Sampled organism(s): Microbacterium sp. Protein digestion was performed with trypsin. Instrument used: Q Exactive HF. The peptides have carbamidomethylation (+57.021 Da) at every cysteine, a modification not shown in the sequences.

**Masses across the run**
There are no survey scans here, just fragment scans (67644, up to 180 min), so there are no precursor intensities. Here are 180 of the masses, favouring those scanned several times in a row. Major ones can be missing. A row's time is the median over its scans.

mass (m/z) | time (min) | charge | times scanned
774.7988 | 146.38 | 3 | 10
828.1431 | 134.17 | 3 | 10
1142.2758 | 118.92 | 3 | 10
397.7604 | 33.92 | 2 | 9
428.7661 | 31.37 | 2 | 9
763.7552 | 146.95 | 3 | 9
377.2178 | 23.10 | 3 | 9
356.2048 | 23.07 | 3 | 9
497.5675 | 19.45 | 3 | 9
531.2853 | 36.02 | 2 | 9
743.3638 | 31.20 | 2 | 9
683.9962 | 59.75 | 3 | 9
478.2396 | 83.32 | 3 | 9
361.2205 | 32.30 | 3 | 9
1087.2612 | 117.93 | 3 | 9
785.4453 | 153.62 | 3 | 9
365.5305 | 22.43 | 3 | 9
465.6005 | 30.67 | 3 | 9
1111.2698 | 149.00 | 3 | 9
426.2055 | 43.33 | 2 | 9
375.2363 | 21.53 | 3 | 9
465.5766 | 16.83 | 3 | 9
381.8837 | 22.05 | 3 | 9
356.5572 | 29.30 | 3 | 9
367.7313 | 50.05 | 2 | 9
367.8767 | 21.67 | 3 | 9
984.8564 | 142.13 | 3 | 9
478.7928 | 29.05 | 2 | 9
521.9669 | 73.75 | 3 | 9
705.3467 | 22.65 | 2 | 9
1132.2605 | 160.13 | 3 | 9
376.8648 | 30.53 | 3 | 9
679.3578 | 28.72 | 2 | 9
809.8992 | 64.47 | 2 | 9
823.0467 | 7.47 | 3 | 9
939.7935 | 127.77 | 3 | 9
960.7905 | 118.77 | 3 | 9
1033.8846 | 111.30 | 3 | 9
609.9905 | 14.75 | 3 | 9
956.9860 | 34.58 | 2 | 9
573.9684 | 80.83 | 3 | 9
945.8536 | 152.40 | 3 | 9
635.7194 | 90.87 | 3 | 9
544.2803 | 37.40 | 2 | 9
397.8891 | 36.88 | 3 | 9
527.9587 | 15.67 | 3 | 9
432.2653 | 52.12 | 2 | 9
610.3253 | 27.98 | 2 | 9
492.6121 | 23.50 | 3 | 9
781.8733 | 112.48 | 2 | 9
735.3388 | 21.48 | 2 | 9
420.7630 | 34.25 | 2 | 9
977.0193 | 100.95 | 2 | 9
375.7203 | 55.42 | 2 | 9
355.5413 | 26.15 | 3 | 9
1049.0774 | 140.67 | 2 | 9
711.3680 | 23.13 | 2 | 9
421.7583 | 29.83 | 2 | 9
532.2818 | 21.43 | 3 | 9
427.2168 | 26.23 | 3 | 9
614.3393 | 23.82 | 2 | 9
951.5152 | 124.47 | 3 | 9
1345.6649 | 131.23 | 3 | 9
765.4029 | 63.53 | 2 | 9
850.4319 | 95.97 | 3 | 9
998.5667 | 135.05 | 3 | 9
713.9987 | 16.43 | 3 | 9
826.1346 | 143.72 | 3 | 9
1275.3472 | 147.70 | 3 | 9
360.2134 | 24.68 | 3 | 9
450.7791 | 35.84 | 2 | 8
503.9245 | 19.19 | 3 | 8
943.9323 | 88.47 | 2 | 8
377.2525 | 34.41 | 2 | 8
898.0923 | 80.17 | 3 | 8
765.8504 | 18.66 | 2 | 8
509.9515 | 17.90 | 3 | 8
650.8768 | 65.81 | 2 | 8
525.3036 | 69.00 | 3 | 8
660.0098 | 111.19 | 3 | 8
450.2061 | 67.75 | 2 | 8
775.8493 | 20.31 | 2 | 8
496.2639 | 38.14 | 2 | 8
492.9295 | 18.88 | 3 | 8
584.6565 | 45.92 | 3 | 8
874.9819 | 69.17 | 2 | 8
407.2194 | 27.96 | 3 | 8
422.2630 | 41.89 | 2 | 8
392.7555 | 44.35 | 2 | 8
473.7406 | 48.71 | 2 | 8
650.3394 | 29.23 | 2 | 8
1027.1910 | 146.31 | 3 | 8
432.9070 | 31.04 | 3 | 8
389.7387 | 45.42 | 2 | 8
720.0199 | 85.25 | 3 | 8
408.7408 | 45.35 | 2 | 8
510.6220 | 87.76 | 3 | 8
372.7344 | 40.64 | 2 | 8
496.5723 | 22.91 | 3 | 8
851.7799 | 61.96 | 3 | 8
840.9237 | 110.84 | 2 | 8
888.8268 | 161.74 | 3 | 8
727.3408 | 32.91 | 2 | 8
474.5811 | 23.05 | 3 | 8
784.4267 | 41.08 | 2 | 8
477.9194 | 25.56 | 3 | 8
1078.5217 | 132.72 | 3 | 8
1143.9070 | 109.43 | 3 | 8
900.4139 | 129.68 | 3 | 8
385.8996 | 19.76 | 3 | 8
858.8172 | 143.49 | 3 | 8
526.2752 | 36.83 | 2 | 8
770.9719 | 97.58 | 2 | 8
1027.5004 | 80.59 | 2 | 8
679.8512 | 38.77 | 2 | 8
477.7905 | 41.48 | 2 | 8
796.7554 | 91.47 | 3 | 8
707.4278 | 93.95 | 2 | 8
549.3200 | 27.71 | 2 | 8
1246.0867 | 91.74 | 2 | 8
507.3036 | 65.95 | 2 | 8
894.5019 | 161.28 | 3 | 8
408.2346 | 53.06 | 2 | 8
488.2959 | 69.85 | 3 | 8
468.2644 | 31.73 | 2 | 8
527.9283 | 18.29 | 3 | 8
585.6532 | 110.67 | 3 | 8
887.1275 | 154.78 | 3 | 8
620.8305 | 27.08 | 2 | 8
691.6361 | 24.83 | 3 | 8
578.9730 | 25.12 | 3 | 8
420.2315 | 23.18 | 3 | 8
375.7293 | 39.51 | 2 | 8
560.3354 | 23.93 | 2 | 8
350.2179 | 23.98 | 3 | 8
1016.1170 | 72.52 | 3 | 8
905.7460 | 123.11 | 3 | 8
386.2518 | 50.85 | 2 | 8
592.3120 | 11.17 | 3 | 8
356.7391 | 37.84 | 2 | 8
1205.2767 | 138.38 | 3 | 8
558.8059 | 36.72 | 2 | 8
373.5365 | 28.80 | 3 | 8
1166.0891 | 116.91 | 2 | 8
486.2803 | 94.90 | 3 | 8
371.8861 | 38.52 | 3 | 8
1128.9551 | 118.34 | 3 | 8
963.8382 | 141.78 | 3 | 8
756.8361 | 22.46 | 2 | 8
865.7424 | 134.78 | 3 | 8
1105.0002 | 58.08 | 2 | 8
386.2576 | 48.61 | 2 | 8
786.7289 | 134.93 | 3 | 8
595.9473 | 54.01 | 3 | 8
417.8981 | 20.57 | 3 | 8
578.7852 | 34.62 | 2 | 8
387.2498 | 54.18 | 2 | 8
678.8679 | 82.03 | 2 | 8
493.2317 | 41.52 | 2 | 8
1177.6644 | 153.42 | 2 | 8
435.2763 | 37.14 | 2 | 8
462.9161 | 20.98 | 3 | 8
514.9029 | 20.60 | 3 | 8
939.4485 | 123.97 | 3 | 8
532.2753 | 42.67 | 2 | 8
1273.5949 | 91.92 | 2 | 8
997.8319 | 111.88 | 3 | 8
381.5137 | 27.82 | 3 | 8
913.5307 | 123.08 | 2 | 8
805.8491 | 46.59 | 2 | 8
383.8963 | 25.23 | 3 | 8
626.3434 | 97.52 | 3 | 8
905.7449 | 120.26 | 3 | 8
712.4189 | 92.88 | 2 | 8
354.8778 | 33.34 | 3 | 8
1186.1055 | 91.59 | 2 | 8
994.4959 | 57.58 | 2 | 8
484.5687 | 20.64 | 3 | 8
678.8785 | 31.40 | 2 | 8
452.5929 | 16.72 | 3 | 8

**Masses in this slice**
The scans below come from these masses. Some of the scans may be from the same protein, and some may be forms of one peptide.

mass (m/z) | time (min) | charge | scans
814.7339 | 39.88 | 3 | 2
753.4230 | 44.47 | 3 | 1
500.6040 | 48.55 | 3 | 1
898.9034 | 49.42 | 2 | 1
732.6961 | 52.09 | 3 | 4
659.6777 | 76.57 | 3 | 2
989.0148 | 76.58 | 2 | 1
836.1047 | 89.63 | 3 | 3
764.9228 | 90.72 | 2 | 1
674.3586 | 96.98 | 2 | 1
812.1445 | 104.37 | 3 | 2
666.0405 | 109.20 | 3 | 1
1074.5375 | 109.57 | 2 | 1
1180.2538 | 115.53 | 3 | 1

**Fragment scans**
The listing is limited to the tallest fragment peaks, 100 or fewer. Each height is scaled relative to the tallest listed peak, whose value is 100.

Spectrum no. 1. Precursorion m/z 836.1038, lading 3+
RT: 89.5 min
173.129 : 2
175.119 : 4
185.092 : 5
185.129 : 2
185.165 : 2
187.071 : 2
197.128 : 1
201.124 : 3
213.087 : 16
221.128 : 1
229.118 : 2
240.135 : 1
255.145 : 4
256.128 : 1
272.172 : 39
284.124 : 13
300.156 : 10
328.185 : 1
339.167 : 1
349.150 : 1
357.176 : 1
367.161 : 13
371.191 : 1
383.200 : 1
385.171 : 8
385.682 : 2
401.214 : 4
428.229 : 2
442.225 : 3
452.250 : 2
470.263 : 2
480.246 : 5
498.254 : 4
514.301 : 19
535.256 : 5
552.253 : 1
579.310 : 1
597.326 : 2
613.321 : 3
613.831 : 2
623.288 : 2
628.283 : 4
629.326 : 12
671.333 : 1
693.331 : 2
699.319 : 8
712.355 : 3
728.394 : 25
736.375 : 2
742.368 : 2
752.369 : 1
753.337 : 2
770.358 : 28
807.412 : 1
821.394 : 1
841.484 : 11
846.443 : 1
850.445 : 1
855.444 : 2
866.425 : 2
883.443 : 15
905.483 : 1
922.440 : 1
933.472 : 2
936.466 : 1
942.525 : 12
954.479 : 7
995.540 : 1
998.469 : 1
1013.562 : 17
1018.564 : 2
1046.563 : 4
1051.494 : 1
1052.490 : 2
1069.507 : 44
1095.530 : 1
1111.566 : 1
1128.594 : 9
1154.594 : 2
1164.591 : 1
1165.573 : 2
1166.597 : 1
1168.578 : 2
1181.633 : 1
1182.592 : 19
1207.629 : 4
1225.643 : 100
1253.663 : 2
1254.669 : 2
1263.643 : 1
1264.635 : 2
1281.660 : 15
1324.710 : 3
Candidates, best first:
1. FTQHNAAIADLVPDATIVDLEPR 99%
Peak assignments: 1225.64 -> y11, 1069.51 -> b10, 272.17 -> y2, 770.36 -> b7, 728.39 -> y6, 514.30 -> y4, 1182.59 -> b11, 1013.56 -> y9, 213.09 -> internal PD, 1281.66 -> b12, 883.44 -> b8, 284.12 -> internal PDA, 629.33 -> y5, 942.53 -> y8, 841.48 -> y7, 300.16 -> internal IAD, 1128.59 -> y10, 699.32 -> b6, 385.17 -> internal PDAT, 954.48 -> b9, 535.26 -> b10^2, 185.09 -> internal PD-CO, 175.12 -> y1, 1207.63 -> y11-H2O, 255.15 -> y2-NH3, 401.21 -> y3, 628.28 -> b5, 498.25 -> internal PDATI, 1324.71 -> y12, 201.12 -> internal DL-CO, 613.32 -> y11^2, 442.23 -> b8^2, 185.13 -> internal AI, 1154.59 -> a11, 229.12 -> internal DL, 597.33 -> internal PDATIV, 1264.64 -> b12-NH3, 753.34 -> b7-NH3, 187.07 -> internal AD, 1254.67 -> a12 M+1, 855.44 -> a8, 742.37 -> a7, 1253.66 -> a12, 1165.57 -> b11-NH3, 385.68 -> b7^2, 1111.57 -> y10-NH3, 1051.49 -> b10-H2O, 371.19 -> internal AIAD, 383.20 -> y3-H2O, 936.47 -> b9-H2O, 1263.64 -> b12-H2O, 328.19 -> internal DLV, 197.13 -> internal VP, 221.13 -> a2, 1166.60 -> b22^2

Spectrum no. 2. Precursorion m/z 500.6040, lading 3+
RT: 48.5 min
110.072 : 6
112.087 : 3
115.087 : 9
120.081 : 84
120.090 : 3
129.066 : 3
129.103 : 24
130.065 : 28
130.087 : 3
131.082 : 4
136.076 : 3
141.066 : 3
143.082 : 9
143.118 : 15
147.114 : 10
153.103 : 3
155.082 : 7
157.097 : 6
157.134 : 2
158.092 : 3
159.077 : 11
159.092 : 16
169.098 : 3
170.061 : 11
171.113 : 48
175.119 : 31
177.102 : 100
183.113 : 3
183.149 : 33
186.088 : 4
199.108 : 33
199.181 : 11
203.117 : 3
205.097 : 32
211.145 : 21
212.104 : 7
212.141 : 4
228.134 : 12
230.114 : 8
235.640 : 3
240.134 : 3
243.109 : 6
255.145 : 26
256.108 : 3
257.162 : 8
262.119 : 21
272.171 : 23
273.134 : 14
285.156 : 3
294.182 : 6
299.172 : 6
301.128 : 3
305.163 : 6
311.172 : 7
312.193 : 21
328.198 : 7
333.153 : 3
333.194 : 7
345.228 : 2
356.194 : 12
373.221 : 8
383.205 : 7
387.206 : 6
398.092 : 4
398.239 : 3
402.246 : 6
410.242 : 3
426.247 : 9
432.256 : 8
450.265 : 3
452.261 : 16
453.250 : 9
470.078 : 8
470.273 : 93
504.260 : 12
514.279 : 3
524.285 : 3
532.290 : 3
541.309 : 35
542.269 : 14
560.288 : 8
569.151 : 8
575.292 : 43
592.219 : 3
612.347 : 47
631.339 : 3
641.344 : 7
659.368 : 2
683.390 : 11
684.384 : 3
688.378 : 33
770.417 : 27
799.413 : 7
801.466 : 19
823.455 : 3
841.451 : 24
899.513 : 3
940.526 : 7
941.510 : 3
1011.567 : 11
Candidates, best first:
1. GFGAGVAVASAAAPTPR 99%
Peak assignments: 177.10 -> a2, 470.27 -> y4, 120.08 -> imm. F, 171.11 -> internal VA, 612.35 -> y6, 541.31 -> y5, 205.10 -> b2, 175.12 -> y1, 770.42 -> y8, 255.15 -> y2-NH3, 129.10 -> internal GV-CO, 841.45 -> y9, 272.17 -> y2, 262.12 -> b3, 452.26 -> y4-H2O, 143.12 -> internal VA-CO, 542.27 -> b7-H2O, 228.13 -> internal AGV, 356.19 -> y3-NH3, 683.39 -> y7, 1011.57 -> y11, 159.08 -> internal AS, 143.08 -> internal AA, 115.09 -> internal AA-CO, 453.25 -> y4-NH3, 230.11 -> internal ASA, 373.22 -> y3, 560.29 -> b7, 333.19 -> y7-H2O^2, 212.10 -> internal ASA-H2O, 799.41 -> b10-H2O, 641.34 -> b8-H2O, 940.53 -> y10, 311.17 -> internal AAAP, 157.10 -> internal GV, 299.17 -> internal AGVA, 305.16 -> a4, 131.08 -> internal AS-CO, 186.09 -> internal GAG, 235.64 -> y4^2, 158.09 -> y1-NH3, 285.16 -> internal GAGV, 169.10 -> internal AP, 240.13 -> internal AAP, 112.09 -> imm. R-NH3, 141.07 -> internal AS-H2O, 524.29 -> y5-NH3, 333.15 -> b4, 532.29 -> a7, 129.07 -> internal GA
Probable second peptide in the scan: TPLIAGNWK/2 at m/z 500.28, with 147.11 -> y1, 199.11 -> b2, 312.19 -> b3, 504.26 -> y4, 575.29 -> y5, 688.38 -> y6, 801.47 -> y7

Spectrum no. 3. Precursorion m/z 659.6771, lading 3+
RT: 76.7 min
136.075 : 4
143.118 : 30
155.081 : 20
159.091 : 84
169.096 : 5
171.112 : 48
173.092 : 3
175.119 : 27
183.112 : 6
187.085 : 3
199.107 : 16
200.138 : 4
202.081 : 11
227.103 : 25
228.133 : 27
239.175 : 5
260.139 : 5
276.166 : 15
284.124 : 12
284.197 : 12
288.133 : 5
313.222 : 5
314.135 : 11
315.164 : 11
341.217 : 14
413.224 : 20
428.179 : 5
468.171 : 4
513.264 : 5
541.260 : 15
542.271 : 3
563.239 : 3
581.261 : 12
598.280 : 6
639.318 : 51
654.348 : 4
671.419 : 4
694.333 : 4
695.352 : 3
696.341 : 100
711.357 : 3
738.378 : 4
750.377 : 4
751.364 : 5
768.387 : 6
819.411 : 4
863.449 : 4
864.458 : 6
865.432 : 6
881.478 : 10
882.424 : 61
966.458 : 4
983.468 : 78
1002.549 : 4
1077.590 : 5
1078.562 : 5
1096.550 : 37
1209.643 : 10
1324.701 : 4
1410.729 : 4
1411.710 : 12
Candidates, best first:
1. LGLGPESNLLTWGPEHTR 99%
Peak assignments: 696.34 -> y6, 159.09 -> imm. W, 983.47 -> y8, 882.42 -> y7, 639.32 -> y5, 171.11 -> b2, 1096.55 -> y9, 143.12 -> a2, 228.13 -> internal NL, 175.12 -> y1, 227.10 -> internal PE, 155.08 -> internal GP, 413.22 -> y3, 199.11 -> internal PE-CO, 276.17 -> y2, 541.26 -> internal PESNL, 341.22 -> b4, 284.12 -> internal GPE, 284.20 -> b3, 315.16 -> internal SNL, 314.14 -> internal PES, 202.08 -> internal SN, 1209.64 -> y10, 881.48 -> b9, 768.39 -> b8, 428.18 -> internal PESN, 313.22 -> a4, 751.36 -> b8-NH3, 1078.56 -> b11-NH3, 260.14 -> internal TW-CO, 1077.59 -> b11-H2O, 288.13 -> internal TW, 750.38 -> b8-H2O, 863.45 -> b9-H2O, 200.14 -> internal NL-CO, 654.35 -> b7, 542.27 -> y4

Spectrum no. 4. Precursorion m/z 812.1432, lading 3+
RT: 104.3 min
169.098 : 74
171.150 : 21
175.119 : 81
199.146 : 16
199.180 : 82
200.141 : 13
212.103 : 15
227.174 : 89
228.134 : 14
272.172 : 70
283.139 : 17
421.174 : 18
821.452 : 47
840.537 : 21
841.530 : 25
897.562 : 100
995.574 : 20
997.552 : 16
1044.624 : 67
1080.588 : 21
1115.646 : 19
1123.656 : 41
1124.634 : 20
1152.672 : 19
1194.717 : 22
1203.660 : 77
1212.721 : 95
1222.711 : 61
Candidates, best first:
1. ILLAEIRGEQVPAFGPLQTILR 90%
Peak assignments: 897.56 -> y8, 1212.72 -> y11, 227.17 -> b2, 199.18 -> a2, 175.12 -> y1, 169.10 -> internal PA, 1044.62 -> y9, 1222.71 -> b11, 1123.66 -> b10, 1194.72 -> y11-H2O, 840.54 -> y7, 995.57 -> b9, 1115.65 -> y10, 1152.67 -> y21-NH3^2, 228.13 -> internal QV, 200.14 -> internal QV-CO

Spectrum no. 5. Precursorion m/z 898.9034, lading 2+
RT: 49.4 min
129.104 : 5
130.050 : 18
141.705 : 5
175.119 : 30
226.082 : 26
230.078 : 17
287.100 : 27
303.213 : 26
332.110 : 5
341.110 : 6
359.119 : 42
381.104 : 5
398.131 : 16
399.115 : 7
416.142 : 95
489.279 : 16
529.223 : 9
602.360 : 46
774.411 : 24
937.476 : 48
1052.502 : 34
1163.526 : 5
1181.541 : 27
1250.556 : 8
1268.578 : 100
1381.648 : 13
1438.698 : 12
Candidates, best first:
1. (ac)-SNDGLSEDYGDLGEKR 99%
Peak assignments: 1268.58 -> y11, 416.14 -> b4, 937.48 -> y8, 602.36 -> y5, 359.12 -> b3, 1052.50 -> y9, 175.12 -> y1, 287.10 -> internal NDG, 1181.54 -> y10, 303.21 -> y2, 226.08 -> b2-H2O, 774.41 -> y7, 130.05 -> b1, 230.08 -> internal ND, 398.13 -> b4-H2O, 489.28 -> y4, 1381.65 -> y12, 1438.70 -> y13, 529.22 -> b5, 1250.56 -> y11-H2O, 399.12 -> b4-NH3, 341.11 -> b3-H2O, 332.11 -> internal SED, 1163.53 -> y10-H2O

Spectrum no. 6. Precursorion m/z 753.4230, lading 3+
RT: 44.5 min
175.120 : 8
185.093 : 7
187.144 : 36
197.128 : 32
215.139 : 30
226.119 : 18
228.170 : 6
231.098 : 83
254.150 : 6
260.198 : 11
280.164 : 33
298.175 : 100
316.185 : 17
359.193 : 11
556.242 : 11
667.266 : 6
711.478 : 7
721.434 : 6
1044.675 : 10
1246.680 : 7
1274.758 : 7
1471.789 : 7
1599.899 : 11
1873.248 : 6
Candidates, best first:
1. ITTLPQGASDHRPILVTVKPD 90%
Peak assignments: 298.18 -> b3-H2O, 231.10 -> y2, 187.14 -> a2, 197.13 -> b2-H2O, 215.14 -> b2, 226.12 -> internal PQ, 316.19 -> b3, 359.19 -> y3, 1274.76 -> y11, 228.17 -> internal VK

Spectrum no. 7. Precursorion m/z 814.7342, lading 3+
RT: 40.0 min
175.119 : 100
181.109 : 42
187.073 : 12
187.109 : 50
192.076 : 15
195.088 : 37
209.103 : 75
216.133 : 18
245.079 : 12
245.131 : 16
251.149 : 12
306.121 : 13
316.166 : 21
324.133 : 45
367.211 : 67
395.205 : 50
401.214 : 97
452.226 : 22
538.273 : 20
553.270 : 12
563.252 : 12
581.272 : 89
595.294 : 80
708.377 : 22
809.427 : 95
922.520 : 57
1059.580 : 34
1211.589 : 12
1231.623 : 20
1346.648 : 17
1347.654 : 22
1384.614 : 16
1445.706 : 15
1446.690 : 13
Candidates, best first:
1. SVAHGEPFATVDGDHLTLGHPER 99%
Peak assignments: 175.12 -> y1, 401.21 -> y3, 809.43 -> y7, 581.27 -> b6, 595.29 -> y5, 209.10 -> internal AH, 367.21 -> a4, 922.52 -> y8, 395.21 -> b4, 187.11 -> b2, 324.13 -> internal HGE, 181.11 -> internal AH-CO, 195.09 -> internal HG, 1059.58 -> y9, 452.23 -> b5, 1347.65 -> y12 M+1, 708.38 -> y6, 316.17 -> internal PFA, 1231.62 -> y11, 538.27 -> y4, 1346.65 -> y12, 245.13 -> internal PF, 1445.71 -> y13, 306.12 -> internal HGE-H2O, 1211.59 -> b12, 563.25 -> b6-H2O, 187.07 -> internal GE, 251.15 -> internal HL

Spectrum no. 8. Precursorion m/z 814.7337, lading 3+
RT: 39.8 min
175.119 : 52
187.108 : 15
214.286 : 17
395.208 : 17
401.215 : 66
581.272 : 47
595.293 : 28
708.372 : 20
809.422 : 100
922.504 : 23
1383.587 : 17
Same precursor as scan 7 and at about the same time. The peaks in common include that scan's b4, b6, y1, y3, y5, y6, y7 and y8.
Candidates, best first:
1. SVAHGEPFATVDGDHLTLGHPER 90%
Peak assignments: 809.42 -> y7, 401.22 -> y3, 175.12 -> y1, 581.27 -> b6, 595.29 -> y5, 922.50 -> y8, 708.37 -> y6, 395.21 -> b4, 187.11 -> b2

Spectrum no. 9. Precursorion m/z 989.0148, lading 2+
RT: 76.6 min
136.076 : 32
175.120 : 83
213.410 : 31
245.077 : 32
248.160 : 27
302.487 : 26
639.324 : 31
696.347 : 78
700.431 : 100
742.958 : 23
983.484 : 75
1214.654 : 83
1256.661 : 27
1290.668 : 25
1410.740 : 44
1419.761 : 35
The same neutral mass as scan 3, in a different charge state and at about the same time. Recurring here: scan 3's y1, y5, y6 and y8.
Candidates, best first:
1. LGLGPESNLLTWGPEHTR 90%
Peak assignments: 175.12 -> y1, 696.35 -> y6, 983.48 -> y8, 1410.74 -> y12, 639.32 -> y5

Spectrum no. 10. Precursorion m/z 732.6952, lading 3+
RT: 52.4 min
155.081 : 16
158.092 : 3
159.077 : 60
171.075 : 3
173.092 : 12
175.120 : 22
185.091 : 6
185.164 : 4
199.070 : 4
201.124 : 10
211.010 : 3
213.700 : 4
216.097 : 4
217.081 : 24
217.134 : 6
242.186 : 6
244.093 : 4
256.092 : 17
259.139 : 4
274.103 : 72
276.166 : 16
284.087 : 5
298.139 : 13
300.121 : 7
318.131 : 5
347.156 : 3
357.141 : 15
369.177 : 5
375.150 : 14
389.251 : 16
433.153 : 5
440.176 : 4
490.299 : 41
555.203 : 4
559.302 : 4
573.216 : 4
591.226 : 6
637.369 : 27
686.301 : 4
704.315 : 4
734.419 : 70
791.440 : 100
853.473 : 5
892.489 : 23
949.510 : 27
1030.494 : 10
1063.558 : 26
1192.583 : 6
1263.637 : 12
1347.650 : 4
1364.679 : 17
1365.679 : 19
Candidates, best first:
1. TGDTTDLKTAENGTGPFTLTR 99%
Peak assignments: 791.44 -> y7, 274.10 -> b3, 734.42 -> y6, 159.08 -> b2, 490.30 -> y4, 949.51 -> y9, 637.37 -> y5, 1063.56 -> y10, 217.08 -> internal DT, 892.49 -> y8, 175.12 -> y1, 1365.68 -> y13 M+1, 256.09 -> b3-H2O, 1364.68 -> y13, 276.17 -> y2, 155.08 -> internal GP, 389.25 -> y3, 357.14 -> b4-H2O, 375.15 -> b4, 1263.64 -> y12, 173.09 -> internal TA, 300.12 -> internal DTT-H2O, 242.19 -> internal LK, 591.23 -> b6, 318.13 -> internal DTT, 244.09 -> internal EN, 573.22 -> b6-H2O, 259.14 -> y2-NH3, 686.30 -> b7-H2O, 1347.65 -> y13-NH3, 199.07 -> internal DT-H2O, 216.10 -> internal GTG, 704.32 -> b7, 158.09 -> y1-NH3, 347.16 -> a4

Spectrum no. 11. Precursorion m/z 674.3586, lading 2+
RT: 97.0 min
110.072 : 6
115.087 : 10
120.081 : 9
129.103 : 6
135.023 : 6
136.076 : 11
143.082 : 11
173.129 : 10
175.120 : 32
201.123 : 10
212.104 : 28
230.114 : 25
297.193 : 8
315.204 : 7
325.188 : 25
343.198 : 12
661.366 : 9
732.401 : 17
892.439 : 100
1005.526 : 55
Candidates, best first:
1. AASLICAMELLR 99%
Peak assignments: 892.44 -> y7, 1005.53 -> y8, 175.12 -> y1, 212.10 -> b3-H2O, 230.11 -> b3, 325.19 -> b4-H2O, 732.40 -> y6, 343.20 -> b4, 143.08 -> b2, 115.09 -> a2, 173.13 -> internal SL-CO, 201.12 -> internal SL, 661.37 -> y5, 315.20 -> a4

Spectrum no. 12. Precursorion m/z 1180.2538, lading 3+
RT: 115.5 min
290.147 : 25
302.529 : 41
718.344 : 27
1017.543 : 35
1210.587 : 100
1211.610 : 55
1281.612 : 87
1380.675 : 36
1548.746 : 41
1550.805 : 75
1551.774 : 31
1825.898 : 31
Candidates, best first:
1. RELFGDLSVLDTSDYLYGLVAGQEHQVEIDR selected as M+1 90%
Peak assignments: 1210.59 -> y10, 1281.61 -> y11, 1550.81 -> y14, 1548.75 -> b14, 1380.68 -> y12, 1017.54 -> b9, 718.34 -> b6, 290.15 -> y2

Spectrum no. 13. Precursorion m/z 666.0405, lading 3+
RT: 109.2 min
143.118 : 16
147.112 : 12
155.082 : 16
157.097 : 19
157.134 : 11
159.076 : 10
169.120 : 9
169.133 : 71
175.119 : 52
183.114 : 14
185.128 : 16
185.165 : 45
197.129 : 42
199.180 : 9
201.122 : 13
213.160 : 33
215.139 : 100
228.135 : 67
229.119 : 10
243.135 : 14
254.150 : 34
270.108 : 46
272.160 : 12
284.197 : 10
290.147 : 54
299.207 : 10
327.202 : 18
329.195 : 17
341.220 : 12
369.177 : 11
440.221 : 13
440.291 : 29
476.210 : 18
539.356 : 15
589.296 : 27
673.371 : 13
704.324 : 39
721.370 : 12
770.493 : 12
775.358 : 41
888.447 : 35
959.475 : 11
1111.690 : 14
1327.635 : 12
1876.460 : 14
Candidates, best first: unknown

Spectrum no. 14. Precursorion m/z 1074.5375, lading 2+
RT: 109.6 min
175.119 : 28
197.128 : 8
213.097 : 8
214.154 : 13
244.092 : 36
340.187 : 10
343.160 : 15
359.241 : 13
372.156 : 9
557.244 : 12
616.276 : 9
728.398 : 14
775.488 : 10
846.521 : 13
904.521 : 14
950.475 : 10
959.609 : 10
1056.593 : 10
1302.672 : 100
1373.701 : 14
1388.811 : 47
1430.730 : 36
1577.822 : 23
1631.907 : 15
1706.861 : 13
Candidates, best first:
1. DGAVVEFGAPAAIMTDDVLTR 90%
Peak assignments: 1302.67 -> y12, 244.09 -> b3, 1430.73 -> y14, 175.12 -> y1, 1577.82 -> y15, 343.16 -> b4, 1373.70 -> y13, 1706.86 -> y16, 950.48 -> y8

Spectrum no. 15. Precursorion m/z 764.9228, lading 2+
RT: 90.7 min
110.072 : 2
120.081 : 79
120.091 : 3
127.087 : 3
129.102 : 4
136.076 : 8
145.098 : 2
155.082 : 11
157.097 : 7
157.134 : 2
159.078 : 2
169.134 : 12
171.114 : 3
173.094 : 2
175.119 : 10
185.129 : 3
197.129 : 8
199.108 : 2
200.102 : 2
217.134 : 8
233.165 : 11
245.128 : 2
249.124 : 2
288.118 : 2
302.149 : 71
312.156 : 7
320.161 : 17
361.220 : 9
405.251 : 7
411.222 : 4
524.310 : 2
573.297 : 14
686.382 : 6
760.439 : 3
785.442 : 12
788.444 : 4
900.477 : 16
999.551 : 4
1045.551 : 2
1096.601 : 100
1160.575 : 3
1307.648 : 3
Candidates, best first:
1. ATFIPVDVLPDSVR 99%
Peak assignments: 1096.60 -> y10, 120.08 -> imm. F, 302.15 -> b3-H2O, 320.16 -> b3, 900.48 -> y8, 573.30 -> y5, 169.13 -> internal PV-CO, 785.44 -> y7, 155.08 -> b2-H2O, 175.12 -> y1, 361.22 -> y3, 197.13 -> internal PV, 312.16 -> internal PVD, 686.38 -> y6, 999.55 -> y9, 411.22 -> internal PVDV, 249.12 -> internal TF, 524.31 -> internal PVDVL, 145.10 -> a2, 173.09 -> b2

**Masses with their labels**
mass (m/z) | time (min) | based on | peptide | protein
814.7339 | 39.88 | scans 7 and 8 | SVAHGEPFATVDGDHLTLGHPER | -
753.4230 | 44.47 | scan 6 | ITTLPQGASDHRPILVTVKPD | Endonuclease/exonuclease/phosphatase domain-containing protein (A0A4Y4BB46)
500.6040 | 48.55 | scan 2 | GFGAGVAVASAAAPTPR | -
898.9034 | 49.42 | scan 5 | (ac)-SNDGLSEDYGDLGEKR | -
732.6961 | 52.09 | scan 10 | TGDTTDLKTAENGTGPFTLTR | -
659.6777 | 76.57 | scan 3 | LGLGPESNLLTWGPEHTR | -
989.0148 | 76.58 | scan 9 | LGLGPESNLLTWGPEHTR | -
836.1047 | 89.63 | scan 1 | FTQHNAAIADLVPDATIVDLEPR | -
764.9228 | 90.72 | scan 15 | ATFIPVDVLPDSVR | -
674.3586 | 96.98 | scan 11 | AASLICAMELLR | -
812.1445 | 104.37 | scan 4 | ILLAEIRGEQVPAFGPLQTILR | -
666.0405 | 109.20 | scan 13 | unknown | -
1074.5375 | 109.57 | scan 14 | DGAVVEFGAPAAIMTDDVLTR | -
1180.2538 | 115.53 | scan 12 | RELFGDLSVLDTSDYLYGLVAGQEHQVEIDR selected as M+1 | -